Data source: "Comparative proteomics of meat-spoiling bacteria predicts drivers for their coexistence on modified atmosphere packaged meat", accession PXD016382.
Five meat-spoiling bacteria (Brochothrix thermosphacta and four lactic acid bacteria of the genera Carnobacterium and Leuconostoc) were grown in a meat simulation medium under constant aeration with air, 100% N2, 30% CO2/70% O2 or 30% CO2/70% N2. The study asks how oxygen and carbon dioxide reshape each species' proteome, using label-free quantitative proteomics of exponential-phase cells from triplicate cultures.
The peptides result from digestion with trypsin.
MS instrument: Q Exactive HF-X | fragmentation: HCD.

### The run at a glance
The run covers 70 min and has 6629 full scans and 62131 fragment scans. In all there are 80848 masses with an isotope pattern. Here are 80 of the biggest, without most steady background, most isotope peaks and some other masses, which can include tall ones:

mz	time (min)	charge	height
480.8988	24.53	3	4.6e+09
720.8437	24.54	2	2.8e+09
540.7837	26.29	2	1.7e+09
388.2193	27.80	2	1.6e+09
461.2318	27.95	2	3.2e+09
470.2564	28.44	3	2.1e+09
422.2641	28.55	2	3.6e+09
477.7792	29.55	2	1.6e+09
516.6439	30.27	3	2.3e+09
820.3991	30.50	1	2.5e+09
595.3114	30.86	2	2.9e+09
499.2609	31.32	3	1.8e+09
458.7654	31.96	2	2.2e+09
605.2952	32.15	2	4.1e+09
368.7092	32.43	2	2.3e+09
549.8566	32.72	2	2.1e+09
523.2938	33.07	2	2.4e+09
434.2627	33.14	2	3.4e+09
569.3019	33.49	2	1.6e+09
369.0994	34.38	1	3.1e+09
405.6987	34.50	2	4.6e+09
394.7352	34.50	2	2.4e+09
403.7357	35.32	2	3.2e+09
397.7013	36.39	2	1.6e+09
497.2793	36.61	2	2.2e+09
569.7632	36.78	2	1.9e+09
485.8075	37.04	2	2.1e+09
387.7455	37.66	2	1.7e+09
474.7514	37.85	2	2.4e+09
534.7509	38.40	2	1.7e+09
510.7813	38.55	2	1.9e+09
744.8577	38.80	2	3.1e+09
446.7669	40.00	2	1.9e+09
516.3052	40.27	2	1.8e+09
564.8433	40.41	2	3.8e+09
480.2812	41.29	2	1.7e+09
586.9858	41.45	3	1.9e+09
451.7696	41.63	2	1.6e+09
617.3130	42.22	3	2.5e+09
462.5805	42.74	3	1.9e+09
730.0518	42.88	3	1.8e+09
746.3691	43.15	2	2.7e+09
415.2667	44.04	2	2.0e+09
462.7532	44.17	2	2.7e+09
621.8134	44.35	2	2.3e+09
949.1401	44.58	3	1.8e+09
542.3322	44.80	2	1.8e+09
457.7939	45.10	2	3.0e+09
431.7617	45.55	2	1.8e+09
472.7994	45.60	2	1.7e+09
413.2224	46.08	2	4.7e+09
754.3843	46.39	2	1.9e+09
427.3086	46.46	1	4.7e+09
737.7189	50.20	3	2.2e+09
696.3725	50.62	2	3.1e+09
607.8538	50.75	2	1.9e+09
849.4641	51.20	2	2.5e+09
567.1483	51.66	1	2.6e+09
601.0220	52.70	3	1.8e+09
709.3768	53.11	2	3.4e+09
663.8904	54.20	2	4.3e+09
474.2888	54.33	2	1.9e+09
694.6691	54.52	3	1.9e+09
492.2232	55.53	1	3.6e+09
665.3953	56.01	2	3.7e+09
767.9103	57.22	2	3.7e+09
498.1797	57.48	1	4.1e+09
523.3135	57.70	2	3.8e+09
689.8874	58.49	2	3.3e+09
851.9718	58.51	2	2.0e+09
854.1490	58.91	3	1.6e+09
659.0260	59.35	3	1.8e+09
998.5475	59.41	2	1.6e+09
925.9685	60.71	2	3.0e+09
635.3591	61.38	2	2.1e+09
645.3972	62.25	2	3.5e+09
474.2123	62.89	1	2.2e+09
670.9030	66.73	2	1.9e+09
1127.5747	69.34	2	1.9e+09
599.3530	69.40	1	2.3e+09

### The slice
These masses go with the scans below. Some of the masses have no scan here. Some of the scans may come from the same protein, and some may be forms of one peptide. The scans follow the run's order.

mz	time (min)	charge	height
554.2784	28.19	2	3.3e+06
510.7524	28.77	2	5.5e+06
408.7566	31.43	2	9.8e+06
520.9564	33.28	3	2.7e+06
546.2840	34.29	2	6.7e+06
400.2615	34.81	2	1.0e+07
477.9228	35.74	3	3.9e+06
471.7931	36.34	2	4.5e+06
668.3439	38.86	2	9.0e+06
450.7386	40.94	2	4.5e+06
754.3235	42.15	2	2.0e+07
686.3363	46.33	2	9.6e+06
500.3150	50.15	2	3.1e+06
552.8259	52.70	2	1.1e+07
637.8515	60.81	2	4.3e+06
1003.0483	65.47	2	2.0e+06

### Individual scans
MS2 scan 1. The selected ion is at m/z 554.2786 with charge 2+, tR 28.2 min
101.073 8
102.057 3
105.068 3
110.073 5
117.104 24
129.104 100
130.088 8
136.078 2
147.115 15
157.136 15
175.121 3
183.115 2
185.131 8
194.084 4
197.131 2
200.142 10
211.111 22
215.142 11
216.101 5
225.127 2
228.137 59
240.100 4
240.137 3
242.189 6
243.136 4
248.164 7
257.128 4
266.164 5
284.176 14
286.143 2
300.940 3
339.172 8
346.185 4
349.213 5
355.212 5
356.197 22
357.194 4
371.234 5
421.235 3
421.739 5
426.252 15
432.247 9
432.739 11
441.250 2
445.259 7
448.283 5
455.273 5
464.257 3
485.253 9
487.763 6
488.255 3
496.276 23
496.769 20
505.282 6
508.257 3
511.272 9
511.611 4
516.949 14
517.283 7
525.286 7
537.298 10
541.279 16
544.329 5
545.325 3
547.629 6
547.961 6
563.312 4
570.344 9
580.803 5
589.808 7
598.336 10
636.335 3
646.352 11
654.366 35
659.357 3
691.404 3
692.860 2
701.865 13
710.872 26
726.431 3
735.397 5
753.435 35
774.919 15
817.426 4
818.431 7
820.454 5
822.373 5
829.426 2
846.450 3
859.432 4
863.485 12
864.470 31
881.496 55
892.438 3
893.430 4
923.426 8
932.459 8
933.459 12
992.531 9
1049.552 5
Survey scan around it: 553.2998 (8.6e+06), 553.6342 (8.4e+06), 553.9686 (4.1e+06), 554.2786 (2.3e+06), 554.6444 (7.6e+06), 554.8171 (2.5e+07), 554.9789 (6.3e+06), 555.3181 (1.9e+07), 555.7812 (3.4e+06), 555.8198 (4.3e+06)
Possible peptides:
1. AITGEGDVAM[+15.9949]K: 90%
From: ATP-dependent helicase/nuclease subunit A (addA, A0AAW9JRN0)
Labelled peaks: 102.057 -> imm(E), 129.104 -> y1-H2O, 130.088 -> y1-NH3, 147.115 -> y1, 157.136 -> a2, 185.131 -> b2, 464.257 -> y4, 822.373 -> y8, 859.432 -> y9-CH4SO, 923.426 -> y9
Likely interfering peptide: IKEIETQEKDVTTK, 3+, precursor 554.64. Ions: 242.189 -> b2, 248.164 -> y2, 349.213 -> y3, 371.234 -> b3, 448.283 -> y4, 563.312 -> y5, 691.404 -> y6, 820.454 -> y7

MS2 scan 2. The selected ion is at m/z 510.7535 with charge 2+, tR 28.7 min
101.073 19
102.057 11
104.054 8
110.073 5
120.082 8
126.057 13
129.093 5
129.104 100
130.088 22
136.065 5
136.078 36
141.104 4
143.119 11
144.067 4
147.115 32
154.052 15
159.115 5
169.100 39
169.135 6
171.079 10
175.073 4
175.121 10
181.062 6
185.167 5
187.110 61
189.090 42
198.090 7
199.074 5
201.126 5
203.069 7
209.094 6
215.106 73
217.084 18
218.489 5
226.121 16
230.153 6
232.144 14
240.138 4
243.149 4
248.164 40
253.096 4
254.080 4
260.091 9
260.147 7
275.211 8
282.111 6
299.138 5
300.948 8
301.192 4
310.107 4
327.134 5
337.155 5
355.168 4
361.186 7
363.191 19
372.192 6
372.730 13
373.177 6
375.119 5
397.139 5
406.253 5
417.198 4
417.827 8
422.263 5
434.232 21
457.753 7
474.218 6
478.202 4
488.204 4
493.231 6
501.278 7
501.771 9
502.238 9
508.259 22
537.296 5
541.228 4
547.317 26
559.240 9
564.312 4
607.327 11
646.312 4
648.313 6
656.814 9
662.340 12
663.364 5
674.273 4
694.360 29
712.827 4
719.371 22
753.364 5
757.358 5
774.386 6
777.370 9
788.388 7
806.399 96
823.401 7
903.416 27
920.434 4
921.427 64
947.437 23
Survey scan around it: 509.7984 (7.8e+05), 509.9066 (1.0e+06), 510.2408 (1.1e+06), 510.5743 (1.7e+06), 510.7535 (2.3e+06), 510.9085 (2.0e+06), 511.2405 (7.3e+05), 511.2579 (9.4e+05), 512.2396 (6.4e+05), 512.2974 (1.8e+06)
Possible peptides:
1. VDSGDLADTK: 99%
From: ATP-dependent helicase/nuclease subunit A (addA, A0AAW9JRN0)
Labelled peaks: 129.104 -> y1-H2O, 130.088 -> y1-NH3, 147.115 -> y1, 187.110 -> a2, 215.106 -> b2, 230.153 -> y2-H2O, 248.164 -> y2, 260.091 -> int. DSG, 363.191 -> y3, 373.177 -> int. SGDL, 375.119 -> int. DSGD, 417.198 -> y4-NH3, 434.232 -> y4, 502.238 -> precursor-NH3++, 547.317 -> y5, 662.340 -> y6, 719.371 -> y7, 788.388 -> y8-H2O, 806.399 -> y8, 903.416 -> y9-H2O, 921.427 -> y9

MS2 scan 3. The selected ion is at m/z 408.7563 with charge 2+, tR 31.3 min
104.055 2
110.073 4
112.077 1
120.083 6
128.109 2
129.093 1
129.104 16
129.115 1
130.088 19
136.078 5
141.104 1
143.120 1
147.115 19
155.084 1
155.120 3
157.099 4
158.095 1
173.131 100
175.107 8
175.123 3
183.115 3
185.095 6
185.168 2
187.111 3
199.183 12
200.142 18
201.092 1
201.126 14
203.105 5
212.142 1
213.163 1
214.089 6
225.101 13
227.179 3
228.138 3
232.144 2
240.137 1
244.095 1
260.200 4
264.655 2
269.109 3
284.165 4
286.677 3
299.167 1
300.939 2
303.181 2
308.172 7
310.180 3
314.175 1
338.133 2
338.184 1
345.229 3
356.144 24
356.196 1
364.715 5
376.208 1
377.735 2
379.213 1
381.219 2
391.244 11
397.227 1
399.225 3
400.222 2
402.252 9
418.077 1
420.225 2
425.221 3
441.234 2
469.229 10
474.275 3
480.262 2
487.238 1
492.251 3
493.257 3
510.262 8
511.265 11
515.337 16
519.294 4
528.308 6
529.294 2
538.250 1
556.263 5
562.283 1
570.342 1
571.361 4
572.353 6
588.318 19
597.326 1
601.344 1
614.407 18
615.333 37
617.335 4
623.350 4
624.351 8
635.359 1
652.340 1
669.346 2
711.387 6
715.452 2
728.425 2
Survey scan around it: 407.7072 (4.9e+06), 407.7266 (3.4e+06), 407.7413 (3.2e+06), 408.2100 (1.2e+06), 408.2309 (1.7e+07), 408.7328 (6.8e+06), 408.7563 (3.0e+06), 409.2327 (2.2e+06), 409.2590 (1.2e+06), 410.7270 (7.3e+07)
Possible peptides:
1. TTVLVQR: 90%
From: ATP-dependent helicase/nuclease subunit A (addA, A0AAW9JRN0)
Labelled peaks: 129.115 -> imm(R), 158.095 -> y1-NH3, 175.107 -> a2, 175.123 -> y1, 185.095 -> b2-H2O, 203.105 -> b2, 284.165 -> b3-H2O, 303.181 -> y2, 402.252 -> y3, 515.337 -> y4, 614.407 -> y5, 715.452 -> y6
Likely interfering peptide: SLSHMLK, 2+, precursor 408.23. Ions: 147.115 -> y1, 201.126 -> b2, 260.200 -> y2, 391.244 -> y3, 425.221 -> b4, 556.263 -> b5, 615.333 -> y5, 669.346 -> b6, 728.425 -> y6

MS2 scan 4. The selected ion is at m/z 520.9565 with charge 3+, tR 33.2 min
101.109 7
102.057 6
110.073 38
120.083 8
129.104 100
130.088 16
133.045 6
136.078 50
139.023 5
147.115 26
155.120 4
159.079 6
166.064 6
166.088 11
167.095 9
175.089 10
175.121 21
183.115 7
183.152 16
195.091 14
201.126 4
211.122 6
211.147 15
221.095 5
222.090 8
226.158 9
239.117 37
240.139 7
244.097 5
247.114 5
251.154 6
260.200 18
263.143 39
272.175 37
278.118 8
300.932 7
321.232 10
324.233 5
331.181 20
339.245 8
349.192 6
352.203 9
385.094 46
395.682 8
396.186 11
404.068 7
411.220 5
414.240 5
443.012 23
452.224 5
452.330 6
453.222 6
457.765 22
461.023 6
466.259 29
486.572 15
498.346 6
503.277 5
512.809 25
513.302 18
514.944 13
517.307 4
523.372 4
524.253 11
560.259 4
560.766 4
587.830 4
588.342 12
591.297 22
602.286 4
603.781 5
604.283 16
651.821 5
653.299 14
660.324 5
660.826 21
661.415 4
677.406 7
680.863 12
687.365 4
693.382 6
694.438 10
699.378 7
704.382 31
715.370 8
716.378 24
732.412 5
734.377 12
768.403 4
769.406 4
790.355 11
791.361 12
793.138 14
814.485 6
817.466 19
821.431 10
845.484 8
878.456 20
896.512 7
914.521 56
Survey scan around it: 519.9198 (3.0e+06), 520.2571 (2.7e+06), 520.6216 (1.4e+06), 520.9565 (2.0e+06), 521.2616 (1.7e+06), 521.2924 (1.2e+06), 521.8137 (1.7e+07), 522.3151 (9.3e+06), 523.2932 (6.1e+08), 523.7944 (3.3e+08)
Possible peptides:
1. KAADESIKEAGAELK selected as M+1: 90%
From: ATP-dependent helicase/nuclease subunit A (addA, A0AAW9JRN0)
Labelled peaks: 101.109 -> a1, 102.057 -> imm(E), 129.104 -> y1-H2O, 130.088 -> y1-NH3, 147.115 -> y1, 183.115 -> b2-NH3, 260.200 -> y2, 414.240 -> y8-H2O++, 514.944 -> precursor-NH3+++, 517.307 -> y5, 587.830 -> y11++, 588.342 -> y6, 602.286 -> b6, 680.863 -> y13++, 699.378 -> y7-H2O, 715.370 -> b7, 716.378 -> y14++, 845.484 -> y8

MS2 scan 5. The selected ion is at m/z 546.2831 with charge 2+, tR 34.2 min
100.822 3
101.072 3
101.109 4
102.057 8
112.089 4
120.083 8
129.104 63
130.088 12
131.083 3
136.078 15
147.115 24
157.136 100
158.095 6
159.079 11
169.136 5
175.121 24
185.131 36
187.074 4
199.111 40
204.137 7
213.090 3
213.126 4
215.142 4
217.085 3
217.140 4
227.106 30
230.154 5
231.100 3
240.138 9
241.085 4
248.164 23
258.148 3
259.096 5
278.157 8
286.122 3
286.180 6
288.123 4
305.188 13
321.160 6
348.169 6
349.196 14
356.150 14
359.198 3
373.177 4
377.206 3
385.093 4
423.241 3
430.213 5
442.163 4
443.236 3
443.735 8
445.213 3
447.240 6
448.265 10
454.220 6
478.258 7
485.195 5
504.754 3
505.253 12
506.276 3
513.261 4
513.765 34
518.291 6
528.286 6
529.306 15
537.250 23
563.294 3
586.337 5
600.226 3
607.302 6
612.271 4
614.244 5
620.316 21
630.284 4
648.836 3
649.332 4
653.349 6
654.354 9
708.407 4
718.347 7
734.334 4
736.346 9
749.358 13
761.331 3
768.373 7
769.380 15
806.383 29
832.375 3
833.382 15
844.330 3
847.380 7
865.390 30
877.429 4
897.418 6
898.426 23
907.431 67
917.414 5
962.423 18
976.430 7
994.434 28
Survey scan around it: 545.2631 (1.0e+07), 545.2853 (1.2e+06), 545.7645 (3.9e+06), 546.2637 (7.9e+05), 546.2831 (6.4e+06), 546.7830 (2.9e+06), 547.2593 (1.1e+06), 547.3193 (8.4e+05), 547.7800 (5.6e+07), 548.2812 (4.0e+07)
Against scan 1, this peptide measures about 15.99 Da lighter. The peaks in common include that scan's b2 and y1. Moved by the same mass: that scan's y4 to 448.265, y8 to 806.383, y9 to 907.431.
Possible peptides:
1. AITGEGDVAMK: 99%
From: ATP-dependent helicase/nuclease subunit A (addA, A0AAW9JRN0)
Labelled peaks: 101.109 -> imm(K), 102.057 -> imm(E), 129.104 -> y1-H2O, 130.088 -> y1-NH3, 147.115 -> y1, 157.136 -> a2, 185.131 -> b2, 278.157 -> y2, 286.180 -> b3, 288.123 -> int. TGE, 349.196 -> y3, 445.213 -> y9-H2O++, 448.265 -> y4, 454.220 -> y9++, 563.294 -> y5, 620.316 -> y6, 749.358 -> y7, 806.383 -> y8, 907.431 -> y9

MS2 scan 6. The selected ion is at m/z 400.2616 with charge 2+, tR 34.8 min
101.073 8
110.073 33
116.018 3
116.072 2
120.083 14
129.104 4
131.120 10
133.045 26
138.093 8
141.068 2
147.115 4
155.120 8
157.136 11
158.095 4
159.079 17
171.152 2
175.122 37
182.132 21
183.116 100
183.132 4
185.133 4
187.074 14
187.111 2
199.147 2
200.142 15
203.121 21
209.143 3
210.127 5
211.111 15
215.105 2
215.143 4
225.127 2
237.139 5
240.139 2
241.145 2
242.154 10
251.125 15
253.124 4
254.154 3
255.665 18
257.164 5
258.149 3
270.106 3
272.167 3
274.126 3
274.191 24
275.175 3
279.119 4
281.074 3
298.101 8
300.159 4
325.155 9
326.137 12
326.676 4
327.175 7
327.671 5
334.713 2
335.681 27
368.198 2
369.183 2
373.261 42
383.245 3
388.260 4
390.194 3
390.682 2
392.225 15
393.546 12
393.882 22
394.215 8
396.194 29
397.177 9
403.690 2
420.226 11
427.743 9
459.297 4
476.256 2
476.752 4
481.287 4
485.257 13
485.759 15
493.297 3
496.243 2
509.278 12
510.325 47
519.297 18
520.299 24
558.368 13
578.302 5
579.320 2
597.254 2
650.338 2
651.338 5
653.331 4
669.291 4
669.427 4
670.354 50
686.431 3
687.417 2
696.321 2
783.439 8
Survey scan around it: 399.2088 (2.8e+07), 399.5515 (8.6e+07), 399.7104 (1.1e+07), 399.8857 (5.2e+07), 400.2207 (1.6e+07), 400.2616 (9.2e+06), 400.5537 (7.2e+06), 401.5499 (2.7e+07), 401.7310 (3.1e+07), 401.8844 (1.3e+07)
Possible peptides:
1. IQVAIQK: 90%
From: ATP-dependent helicase/nuclease subunit A (addA, A0AAW9JRN0)
Labelled peaks: 101.073 -> imm(Q), 129.104 -> y1-H2O, 147.115 -> y1, 225.127 -> b2-NH3, 242.154 -> b2, 257.164 -> y2-H2O, 258.149 -> y2-NH3, 275.175 -> y2, 388.260 -> y3, 459.297 -> y4, 558.368 -> y5, 686.431 -> y6
Likely interfering peptide: QVDAIC[+57.0215]HVVR, 3+, precursor 399.55. Ions: 175.122 -> y1, 274.191 -> y2, 373.261 -> y3, 510.325 -> y4, 670.354 -> y5, 783.439 -> y6

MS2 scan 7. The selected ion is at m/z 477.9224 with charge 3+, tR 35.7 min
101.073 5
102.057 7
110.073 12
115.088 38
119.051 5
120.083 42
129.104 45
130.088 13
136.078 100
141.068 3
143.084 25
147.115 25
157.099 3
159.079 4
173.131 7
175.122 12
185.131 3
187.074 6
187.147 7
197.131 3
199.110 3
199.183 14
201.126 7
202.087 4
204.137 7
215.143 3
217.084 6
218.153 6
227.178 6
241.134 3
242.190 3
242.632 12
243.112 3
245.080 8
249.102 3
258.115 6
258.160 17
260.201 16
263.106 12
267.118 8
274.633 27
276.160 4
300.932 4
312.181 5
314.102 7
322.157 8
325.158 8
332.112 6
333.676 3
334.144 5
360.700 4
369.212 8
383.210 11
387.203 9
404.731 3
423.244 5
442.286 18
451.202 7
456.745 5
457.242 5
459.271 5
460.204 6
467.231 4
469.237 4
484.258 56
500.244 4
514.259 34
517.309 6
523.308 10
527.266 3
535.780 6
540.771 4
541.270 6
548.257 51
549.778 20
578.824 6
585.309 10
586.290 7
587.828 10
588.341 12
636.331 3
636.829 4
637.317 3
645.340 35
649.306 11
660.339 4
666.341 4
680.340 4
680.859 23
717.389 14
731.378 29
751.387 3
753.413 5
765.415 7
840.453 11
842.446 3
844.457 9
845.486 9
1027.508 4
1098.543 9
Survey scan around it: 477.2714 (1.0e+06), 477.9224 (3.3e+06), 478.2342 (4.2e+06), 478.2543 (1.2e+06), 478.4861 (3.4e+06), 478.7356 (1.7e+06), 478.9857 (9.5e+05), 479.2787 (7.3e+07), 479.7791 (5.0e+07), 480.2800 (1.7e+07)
Possible peptides:
1. AADESIKEAGAELK: 99%
From: ATP-dependent helicase/nuclease subunit A (addA, A0AAW9JRN0)
Labelled peaks: 102.057 -> imm(E), 115.088 -> a2, 129.104 -> y1-H2O, 130.088 -> y1-NH3, 143.084 -> b2, 147.115 -> y1, 242.190 -> y2-H2O, 258.115 -> b3, 260.201 -> y2, 314.102 -> int. DES-H2O, 332.112 -> int. DES, 423.244 -> y8++, 517.309 -> y5, 523.308 -> y10++, 578.824 -> y11-H2O++, 587.828 -> y11++, 588.341 -> y6, 636.331 -> y12-H2O++, 636.829 -> y12-NH3++, 645.340 -> y12++, 680.859 -> y13++, 717.389 -> y7, 845.486 -> y8
Likely interfering peptide: KTHNQGVFDAYTPEM[+15.9949]R, 4+, precursor 478.23. Ions: 175.122 -> y1, 322.157 -> y2, 451.202 -> y3, 548.257 -> y4, 649.306 -> y5, 666.341 -> b6, 765.415 -> b7, 1027.508 -> b9, 1098.543 -> b10

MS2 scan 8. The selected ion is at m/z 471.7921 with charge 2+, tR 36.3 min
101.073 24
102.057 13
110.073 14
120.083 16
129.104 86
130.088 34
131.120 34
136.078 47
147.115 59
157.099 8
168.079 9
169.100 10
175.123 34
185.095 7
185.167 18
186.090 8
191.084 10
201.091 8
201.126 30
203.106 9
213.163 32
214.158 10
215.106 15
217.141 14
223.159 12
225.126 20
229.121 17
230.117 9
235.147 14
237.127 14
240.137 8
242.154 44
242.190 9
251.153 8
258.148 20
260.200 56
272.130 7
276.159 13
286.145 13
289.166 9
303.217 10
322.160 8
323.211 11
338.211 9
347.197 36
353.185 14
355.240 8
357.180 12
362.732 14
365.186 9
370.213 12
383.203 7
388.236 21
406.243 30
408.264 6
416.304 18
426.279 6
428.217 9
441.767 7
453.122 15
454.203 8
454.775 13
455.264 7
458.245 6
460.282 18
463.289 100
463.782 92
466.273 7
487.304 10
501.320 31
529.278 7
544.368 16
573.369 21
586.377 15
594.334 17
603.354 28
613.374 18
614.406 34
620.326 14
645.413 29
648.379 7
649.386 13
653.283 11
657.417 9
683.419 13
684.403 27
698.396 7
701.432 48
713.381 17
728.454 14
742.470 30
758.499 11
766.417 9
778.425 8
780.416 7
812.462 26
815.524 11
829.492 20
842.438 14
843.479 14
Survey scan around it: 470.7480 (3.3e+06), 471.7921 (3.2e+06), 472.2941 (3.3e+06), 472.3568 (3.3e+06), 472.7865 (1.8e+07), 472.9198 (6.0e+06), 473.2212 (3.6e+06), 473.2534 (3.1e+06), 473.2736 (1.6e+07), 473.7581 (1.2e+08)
Possible peptides:
1. IQQLIAEK: 99%
From: ATP-dependent helicase/nuclease subunit A (addA, A0AAW9JRN0)
Labelled peaks: 101.073 -> imm(Q), 102.057 -> imm(E), 129.104 -> y1-H2O, 130.088 -> y1-NH3, 147.115 -> y1, 214.158 -> a2, 225.126 -> b2-NH3, 242.154 -> b2, 258.148 -> y2-H2O, 276.159 -> y2, 347.197 -> y3, 353.185 -> b3-NH3, 355.240 -> int. QLI, 370.213 -> b3, 406.243 -> y7-H2O++, 426.279 -> int. QLIA, 460.282 -> y4, 466.273 -> b4-NH3, 573.369 -> y5, 683.419 -> y6-H2O, 684.403 -> y6-NH3, 701.432 -> y6, 812.462 -> y7-NH3, 829.492 -> y7
Likely interfering peptide: VDAAVVNVR, 2+, precursor 471.78. Ions: 175.123 -> y1, 215.106 -> b2, 286.145 -> b3, 357.180 -> b4, 388.236 -> y3, 487.304 -> y4, 586.377 -> y5, 657.417 -> y6, 728.454 -> y7, 843.479 -> y8

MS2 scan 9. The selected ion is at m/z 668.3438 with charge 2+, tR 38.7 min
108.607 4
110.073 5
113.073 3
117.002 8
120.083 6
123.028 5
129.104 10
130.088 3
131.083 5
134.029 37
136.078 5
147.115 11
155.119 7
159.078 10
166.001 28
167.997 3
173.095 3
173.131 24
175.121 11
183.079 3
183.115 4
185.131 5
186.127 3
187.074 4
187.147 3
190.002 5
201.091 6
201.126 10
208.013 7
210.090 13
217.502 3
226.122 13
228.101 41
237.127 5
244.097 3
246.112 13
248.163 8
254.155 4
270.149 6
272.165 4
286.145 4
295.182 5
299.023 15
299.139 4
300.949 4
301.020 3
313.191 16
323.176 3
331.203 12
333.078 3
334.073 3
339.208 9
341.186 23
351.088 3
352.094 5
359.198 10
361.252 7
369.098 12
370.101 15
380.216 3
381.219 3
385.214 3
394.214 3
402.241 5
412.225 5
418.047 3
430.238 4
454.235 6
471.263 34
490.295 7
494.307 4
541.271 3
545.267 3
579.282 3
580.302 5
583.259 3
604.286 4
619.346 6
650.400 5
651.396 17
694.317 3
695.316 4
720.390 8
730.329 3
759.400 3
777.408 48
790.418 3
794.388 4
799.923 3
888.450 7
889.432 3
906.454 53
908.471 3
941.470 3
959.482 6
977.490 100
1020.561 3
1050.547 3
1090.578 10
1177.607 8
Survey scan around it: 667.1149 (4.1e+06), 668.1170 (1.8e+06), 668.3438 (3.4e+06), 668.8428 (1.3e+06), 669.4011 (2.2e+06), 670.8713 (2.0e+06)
Possible peptides:
1. ASSIAEGTEELTK: 99%
From: ATP-dependent helicase/nuclease subunit A (addA, A0AAW9JRN0)
Labelled peaks: 129.104 -> y1-H2O, 130.088 -> y1-NH3, 131.083 -> a2, 147.115 -> y1, 159.078 -> b2, 173.095 -> int. AE-CO, 173.131 -> int. SI-CO, 183.079 -> int. AE-H2O, 183.115 -> int. SI-H2O, 185.131 -> int. IA, 187.074 -> int. EG, 201.091 -> int. AE, 201.126 -> int. SI, 228.101 -> b3-H2O, 246.112 -> b3, 248.163 -> y2, 254.155 -> int. SIA-H2O, 272.165 -> int. SIA, 331.203 -> a4, 341.186 -> b4-H2O, 359.198 -> b4, 361.252 -> y3, 402.241 -> a5, 412.225 -> b5-H2O, 430.238 -> b5, 490.295 -> y4, 541.271 -> b6-H2O, 580.302 -> y11-H2O++, 720.390 -> y6, 759.400 -> y7-H2O, 777.408 -> y7, 888.450 -> y8-H2O, 889.432 -> y8-NH3, 906.454 -> y8, 959.482 -> y9-H2O, 977.490 -> y9, 1090.578 -> y10, 1177.607 -> y11

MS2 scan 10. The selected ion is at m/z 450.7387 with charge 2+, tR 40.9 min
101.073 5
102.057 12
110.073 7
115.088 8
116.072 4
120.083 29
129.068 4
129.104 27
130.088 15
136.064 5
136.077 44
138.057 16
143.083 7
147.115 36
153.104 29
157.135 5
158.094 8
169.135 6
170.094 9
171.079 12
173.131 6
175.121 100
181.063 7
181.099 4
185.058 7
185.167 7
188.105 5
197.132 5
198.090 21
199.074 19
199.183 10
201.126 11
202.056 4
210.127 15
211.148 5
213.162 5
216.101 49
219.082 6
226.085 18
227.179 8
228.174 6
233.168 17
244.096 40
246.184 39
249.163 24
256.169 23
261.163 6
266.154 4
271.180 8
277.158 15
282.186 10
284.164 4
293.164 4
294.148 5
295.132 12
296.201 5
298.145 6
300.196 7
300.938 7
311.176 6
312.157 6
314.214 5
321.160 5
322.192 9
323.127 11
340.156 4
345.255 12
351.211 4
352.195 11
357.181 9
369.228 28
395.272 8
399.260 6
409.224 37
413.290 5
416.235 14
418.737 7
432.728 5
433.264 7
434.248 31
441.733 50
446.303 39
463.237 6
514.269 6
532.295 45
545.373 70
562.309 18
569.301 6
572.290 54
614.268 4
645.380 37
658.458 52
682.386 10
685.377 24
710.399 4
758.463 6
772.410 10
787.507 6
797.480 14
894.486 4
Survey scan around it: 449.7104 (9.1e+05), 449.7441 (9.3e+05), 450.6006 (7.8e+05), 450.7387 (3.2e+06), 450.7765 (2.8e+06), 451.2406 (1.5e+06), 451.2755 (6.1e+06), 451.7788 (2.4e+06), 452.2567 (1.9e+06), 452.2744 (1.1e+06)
Possible peptides:
1. QSIYSFR: 99%
From: ATP-dependent helicase/nuclease subunit A (addA, A0AAW9JRN0)
Labelled peaks: 101.073 -> a1, 120.083 -> imm(F), 136.077 -> imm(Y), 158.094 -> y1-NH3, 175.121 -> y1, 188.105 -> a2, 198.090 -> b2-H2O, 199.074 -> b2-NH3, 216.101 -> b2, 311.176 -> b3-H2O, 312.157 -> b3-NH3, 322.192 -> y2, 409.224 -> y3, 441.733 -> precursor-H2O++, 572.290 -> y4, 685.377 -> y5, 772.410 -> y6

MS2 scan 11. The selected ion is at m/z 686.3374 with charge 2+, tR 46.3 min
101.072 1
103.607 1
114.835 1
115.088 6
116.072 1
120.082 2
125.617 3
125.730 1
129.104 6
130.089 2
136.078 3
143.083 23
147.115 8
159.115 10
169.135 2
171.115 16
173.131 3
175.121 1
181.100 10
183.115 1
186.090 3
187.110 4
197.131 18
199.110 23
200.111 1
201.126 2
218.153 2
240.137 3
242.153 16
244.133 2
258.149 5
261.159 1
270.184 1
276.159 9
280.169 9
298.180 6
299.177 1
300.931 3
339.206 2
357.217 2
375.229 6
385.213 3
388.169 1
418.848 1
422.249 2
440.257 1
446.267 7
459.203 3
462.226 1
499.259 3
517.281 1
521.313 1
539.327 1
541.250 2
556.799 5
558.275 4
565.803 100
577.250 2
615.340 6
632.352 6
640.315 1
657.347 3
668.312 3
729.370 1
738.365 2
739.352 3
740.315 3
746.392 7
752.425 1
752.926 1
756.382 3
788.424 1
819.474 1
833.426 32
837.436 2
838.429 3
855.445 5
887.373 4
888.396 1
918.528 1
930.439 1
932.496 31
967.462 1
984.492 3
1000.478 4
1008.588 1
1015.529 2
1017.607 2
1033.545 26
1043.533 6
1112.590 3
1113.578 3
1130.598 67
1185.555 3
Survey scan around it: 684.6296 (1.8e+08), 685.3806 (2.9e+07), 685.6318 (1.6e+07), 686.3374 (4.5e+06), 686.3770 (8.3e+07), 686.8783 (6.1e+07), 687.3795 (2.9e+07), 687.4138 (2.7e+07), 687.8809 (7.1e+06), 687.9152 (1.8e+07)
Possible peptides:
1. SVGQLFYDEDAK: 90%
From: ATP-dependent helicase/nuclease subunit A (addA, A0AAW9JRN0)
Labelled peaks: 101.072 -> imm(Q), 120.082 -> imm(F), 129.104 -> y1-H2O, 130.089 -> y1-NH3, 136.078 -> imm(Y), 147.115 -> y1, 159.115 -> a2, 187.110 -> b2, 201.126 -> y2-NH3, 218.153 -> y2, 244.133 -> b3, 462.226 -> y4, 577.250 -> y5, 632.352 -> b6, 740.315 -> y6, 887.373 -> y7, 1000.478 -> y8, 1185.555 -> y10
Likely interfering peptide: AAVPTVSNWAVEK, 2+, precursor 686.38. Ions: 143.083 -> b2, 242.153 -> b3, 276.159 -> y2, 339.206 -> b4, 375.229 -> y3, 440.257 -> b5, 446.267 -> y4, 539.327 -> b6, 746.392 -> y6, 833.426 -> y7, 932.496 -> y8, 1033.545 -> y9, 1130.598 -> y10

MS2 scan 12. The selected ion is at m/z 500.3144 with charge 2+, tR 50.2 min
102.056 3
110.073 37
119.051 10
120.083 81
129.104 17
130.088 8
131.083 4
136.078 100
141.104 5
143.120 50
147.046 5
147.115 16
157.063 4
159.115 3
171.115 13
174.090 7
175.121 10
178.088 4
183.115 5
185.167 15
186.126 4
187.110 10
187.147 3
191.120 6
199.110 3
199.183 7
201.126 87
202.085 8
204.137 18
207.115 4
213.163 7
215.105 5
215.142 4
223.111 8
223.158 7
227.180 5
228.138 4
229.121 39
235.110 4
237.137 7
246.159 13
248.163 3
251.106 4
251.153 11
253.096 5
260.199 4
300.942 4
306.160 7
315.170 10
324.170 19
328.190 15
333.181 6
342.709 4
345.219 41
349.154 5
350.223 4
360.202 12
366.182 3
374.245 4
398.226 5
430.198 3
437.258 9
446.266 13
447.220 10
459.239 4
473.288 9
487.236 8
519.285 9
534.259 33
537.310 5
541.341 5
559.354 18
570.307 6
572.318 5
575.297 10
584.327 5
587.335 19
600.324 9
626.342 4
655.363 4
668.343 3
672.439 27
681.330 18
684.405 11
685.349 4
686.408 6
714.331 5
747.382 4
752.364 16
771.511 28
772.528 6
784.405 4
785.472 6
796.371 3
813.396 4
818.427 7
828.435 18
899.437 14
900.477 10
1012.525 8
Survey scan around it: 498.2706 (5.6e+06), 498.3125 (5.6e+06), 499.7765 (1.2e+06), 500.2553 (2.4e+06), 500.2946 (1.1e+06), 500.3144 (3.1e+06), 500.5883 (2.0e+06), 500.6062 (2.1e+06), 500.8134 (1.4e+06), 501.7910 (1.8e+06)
Possible peptides:
1. DIVLLTPTK: 99%
From: ATP-dependent helicase/nuclease subunit A (addA, A0AAW9JRN0)
Labelled peaks: 129.104 -> y1-H2O, 130.088 -> y1-NH3, 147.115 -> y1, 201.126 -> a2, 229.121 -> b2, 248.163 -> y2, 328.190 -> b3, 345.219 -> y3, 446.266 -> y4, 541.341 -> y5-H2O, 559.354 -> y5, 672.439 -> y6, 771.511 -> y7
Likely interfering peptide: YSVHLFAFSNEGK, 3+, precursor 500.26. Ions: 204.137 -> y2, 251.106 -> b2, 333.181 -> y3, 487.236 -> b4, 534.259 -> y5, 600.324 -> b5, 681.330 -> y6, 752.364 -> y7, 818.427 -> b7, 899.437 -> y8, 1012.525 -> y9

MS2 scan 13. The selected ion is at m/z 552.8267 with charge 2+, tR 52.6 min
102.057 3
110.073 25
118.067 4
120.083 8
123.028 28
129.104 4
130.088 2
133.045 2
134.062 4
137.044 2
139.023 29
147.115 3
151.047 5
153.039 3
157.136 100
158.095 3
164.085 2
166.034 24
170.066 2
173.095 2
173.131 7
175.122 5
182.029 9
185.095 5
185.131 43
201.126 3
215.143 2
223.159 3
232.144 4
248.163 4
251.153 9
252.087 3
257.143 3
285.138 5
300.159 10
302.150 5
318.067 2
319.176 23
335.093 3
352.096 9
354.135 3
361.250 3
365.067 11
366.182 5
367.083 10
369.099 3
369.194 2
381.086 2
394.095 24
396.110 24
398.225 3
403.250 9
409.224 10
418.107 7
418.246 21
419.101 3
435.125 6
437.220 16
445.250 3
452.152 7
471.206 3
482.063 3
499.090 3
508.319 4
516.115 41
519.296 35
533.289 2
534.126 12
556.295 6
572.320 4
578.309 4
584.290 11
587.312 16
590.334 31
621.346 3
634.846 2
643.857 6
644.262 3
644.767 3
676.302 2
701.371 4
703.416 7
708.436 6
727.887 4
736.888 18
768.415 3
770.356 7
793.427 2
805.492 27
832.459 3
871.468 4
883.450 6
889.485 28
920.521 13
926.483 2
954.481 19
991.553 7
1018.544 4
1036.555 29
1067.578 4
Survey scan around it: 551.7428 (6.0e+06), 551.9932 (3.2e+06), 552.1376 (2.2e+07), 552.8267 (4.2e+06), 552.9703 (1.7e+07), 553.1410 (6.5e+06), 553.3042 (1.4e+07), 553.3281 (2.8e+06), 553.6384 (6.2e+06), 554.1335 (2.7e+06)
Possible peptides:
1. LADPSLFLTK: 99%
From: ATP-dependent helicase/nuclease subunit A (addA, A0AAW9JRN0)
Labelled peaks: 120.083 -> imm(F), 129.104 -> y1-H2O, 130.088 -> y1-NH3, 147.115 -> y1, 157.136 -> a2, 185.131 -> b2, 248.163 -> y2, 300.159 -> b3, 361.250 -> y3, 403.250 -> y7++, 445.250 -> int. PSLF, 508.319 -> y4, 708.436 -> y6, 805.492 -> y7, 920.521 -> y8, 991.553 -> y9
Likely interfering peptide: ALADLHFGEIATVSGR, 3+, precursor 552.97. Ions: 175.122 -> y1, 232.144 -> y2, 319.176 -> y3, 418.246 -> y4, 519.296 -> y5, 590.334 -> y6, 621.346 -> b6, 703.416 -> y7, 768.415 -> b7, 832.459 -> y8, 889.485 -> y9, 954.481 -> b9, 1036.555 -> y10

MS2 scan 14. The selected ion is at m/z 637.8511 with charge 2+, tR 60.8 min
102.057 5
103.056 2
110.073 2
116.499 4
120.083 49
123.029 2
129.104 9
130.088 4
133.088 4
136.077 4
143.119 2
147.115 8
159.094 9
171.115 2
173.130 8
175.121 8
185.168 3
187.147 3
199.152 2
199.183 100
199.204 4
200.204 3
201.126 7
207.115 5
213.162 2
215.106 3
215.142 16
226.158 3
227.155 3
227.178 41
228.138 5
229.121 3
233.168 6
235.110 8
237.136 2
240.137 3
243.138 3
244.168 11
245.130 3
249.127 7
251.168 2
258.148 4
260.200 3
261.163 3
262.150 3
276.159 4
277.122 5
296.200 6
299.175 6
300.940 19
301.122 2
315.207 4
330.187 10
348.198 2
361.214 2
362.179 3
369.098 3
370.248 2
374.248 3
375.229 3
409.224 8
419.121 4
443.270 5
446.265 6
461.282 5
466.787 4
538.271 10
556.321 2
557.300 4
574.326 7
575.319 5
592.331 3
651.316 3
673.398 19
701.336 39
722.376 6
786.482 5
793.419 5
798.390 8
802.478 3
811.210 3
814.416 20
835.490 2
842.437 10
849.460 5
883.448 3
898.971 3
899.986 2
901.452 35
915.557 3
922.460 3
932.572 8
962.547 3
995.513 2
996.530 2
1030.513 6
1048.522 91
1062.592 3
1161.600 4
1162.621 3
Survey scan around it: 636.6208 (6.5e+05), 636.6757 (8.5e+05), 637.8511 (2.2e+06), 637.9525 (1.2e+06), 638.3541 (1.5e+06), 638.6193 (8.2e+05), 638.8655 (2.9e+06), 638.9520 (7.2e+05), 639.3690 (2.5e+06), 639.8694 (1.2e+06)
Possible peptides:
1. LIFSLYEFSR: 99%
From: ATP-dependent helicase/nuclease subunit A (addA, A0AAW9JRN0)
Labelled peaks: 102.057 -> imm(E), 120.083 -> imm(F), 136.077 -> imm(Y), 173.130 -> int. SL-CO, 175.121 -> y1, 199.183 -> a2, 201.126 -> int. SL, 207.115 -> int. FS-CO, 227.178 -> b2, 233.168 -> int. IF-CO, 235.110 -> int. FS, 245.130 -> y2-NH3, 249.127 -> int. EF-CO, 261.163 -> int. IF, 262.150 -> y2, 277.122 -> int. EF, 330.187 -> int. IFS-H2O, 348.198 -> int. IFS, 374.248 -> b3, 409.224 -> y3, 443.270 -> b4-H2O, 461.282 -> b4, 538.271 -> y4, 701.336 -> y5, 814.416 -> y6, 883.448 -> y7-H2O, 901.452 -> y7, 1030.513 -> y8-H2O, 1048.522 -> y8, 1161.600 -> y9

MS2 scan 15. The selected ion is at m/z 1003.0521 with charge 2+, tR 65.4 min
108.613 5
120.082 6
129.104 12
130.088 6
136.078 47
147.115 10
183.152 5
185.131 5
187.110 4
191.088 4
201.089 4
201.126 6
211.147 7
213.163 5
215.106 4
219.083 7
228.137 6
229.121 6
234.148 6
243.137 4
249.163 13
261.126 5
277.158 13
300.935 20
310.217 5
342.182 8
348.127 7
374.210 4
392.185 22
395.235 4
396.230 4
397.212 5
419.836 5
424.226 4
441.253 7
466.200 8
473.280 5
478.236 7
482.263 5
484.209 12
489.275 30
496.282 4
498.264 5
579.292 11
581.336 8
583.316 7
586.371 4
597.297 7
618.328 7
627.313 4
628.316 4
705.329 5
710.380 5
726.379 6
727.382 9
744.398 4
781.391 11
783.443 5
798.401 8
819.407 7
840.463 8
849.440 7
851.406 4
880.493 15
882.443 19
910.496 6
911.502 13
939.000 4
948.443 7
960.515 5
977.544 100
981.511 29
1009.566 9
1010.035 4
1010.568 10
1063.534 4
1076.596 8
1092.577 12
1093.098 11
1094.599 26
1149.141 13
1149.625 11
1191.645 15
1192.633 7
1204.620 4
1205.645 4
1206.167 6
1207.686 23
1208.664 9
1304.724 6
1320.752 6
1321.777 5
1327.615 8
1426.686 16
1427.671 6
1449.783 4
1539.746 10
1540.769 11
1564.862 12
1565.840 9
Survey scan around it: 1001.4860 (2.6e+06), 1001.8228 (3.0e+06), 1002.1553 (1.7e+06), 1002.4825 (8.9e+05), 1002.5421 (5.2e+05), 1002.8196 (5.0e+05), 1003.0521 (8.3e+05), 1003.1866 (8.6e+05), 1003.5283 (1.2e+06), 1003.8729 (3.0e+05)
Possible peptides:
1. AGVNVDELLIVTYTEAAAR: 99%
From: ATP-dependent helicase/nuclease subunit A (addA, A0AAW9JRN0)
Labelled peaks: 136.078 -> imm(Y), 228.137 -> b3, 342.182 -> b4, 424.226 -> b5-NH3, 441.253 -> b5, 618.328 -> y6, 781.391 -> y7, 798.401 -> b8, 882.443 -> y8, 911.502 -> b9, 939.000 -> y17++, 981.511 -> y9, 1076.596 -> y10-H2O, 1094.599 -> y10, 1207.686 -> y11, 1320.752 -> y12, 1564.862 -> y14

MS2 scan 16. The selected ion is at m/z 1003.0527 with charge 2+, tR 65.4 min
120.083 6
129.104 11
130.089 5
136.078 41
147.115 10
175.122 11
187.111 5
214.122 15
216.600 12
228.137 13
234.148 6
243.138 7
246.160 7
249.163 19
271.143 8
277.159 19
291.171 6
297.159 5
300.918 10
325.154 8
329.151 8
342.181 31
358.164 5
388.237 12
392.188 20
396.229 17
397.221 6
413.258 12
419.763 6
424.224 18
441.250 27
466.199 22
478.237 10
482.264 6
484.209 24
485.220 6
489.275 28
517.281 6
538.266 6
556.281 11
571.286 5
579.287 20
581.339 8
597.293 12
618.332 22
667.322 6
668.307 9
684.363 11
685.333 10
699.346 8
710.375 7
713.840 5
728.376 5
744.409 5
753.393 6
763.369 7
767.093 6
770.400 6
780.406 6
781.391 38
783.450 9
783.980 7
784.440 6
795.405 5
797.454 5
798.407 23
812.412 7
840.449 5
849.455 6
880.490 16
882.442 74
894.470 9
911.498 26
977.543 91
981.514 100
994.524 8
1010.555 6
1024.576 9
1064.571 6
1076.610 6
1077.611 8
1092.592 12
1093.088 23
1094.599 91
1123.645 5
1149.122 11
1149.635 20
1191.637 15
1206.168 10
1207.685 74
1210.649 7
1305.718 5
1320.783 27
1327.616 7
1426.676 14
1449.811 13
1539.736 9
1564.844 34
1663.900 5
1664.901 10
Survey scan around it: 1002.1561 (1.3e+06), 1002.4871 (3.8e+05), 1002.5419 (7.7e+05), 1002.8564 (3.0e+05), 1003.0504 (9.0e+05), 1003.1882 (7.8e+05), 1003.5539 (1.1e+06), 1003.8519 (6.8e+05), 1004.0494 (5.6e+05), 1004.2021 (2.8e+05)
Same precursor as scan 15 and at about the same time. The peaks in common include that scan's b9, y6, y7, y8, y9, y10, y11 and y14.
Possible peptides:
1. AGVNVDELLIVTYTEAAAR: 99%
From: ATP-dependent helicase/nuclease subunit A (addA, A0AAW9JRN0)
Labelled peaks: 136.078 -> imm(Y), 175.122 -> y1, 214.122 -> int. VN, 228.137 -> b3, 243.138 -> int. EL, 246.160 -> y2, 271.143 -> int. GVN, 325.154 -> b4-NH3, 329.151 -> int. NVD, 342.181 -> b4, 358.164 -> int. DEL, 388.237 -> y4, 413.258 -> a5, 424.224 -> b5-NH3, 441.250 -> b5, 482.264 -> y9-H2O++, 517.281 -> y5, 538.266 -> b6-H2O, 556.281 -> b6, 618.332 -> y6, 667.322 -> b7-H2O, 668.307 -> b7-NH3, 685.333 -> b7, 763.369 -> y7-H2O, 780.406 -> b8-H2O, 781.391 -> y7, 798.407 -> b8, 880.490 -> y16-H2O++, 882.442 -> y8, 894.470 -> b9-NH3, 911.498 -> b9, 981.514 -> y9, 994.524 -> precursor-NH3++, 1024.576 -> b10, 1094.599 -> y10, 1123.645 -> b11, 1207.685 -> y11, 1320.783 -> y12, 1449.811 -> y13, 1564.844 -> y14, 1663.900 -> y15

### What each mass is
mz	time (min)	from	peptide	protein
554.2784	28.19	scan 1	AITGEGDVAM[+15.9949]K	addA
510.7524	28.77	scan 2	VDSGDLADTK	addA
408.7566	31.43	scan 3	TTVLVQR	addA
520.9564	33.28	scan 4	KAADESIKEAGAELK selected as M+1	addA
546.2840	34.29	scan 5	AITGEGDVAMK	addA
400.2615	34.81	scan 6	IQVAIQK	addA
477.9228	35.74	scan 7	AADESIKEAGAELK	addA
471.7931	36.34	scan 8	IQQLIAEK	addA
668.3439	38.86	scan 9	ASSIAEGTEELTK	addA
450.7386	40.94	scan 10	QSIYSFR	addA
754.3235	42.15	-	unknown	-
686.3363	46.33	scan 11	SVGQLFYDEDAK	addA
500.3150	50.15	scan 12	DIVLLTPTK	addA
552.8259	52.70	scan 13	LADPSLFLTK	addA
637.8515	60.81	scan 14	LIFSLYEFSR	addA
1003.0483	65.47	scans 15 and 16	AGVNVDELLIVTYTEAAAR	addA

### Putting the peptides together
- Scans 1, 2, 3, 4, 5, 6, 7, 8, 9, 10, 11, 12, 13, 14, 15 and 16: 14 peptides of ATP-dependent helicase/nuclease subunit A (addA, A0AAW9JRN0). These scans cover residues 39-45, 52-70, 76-93, 183-192, 210-219, 243-255, 299-313, 447-463, 503-514, 572-579 and 597-605 of its 1262 residues.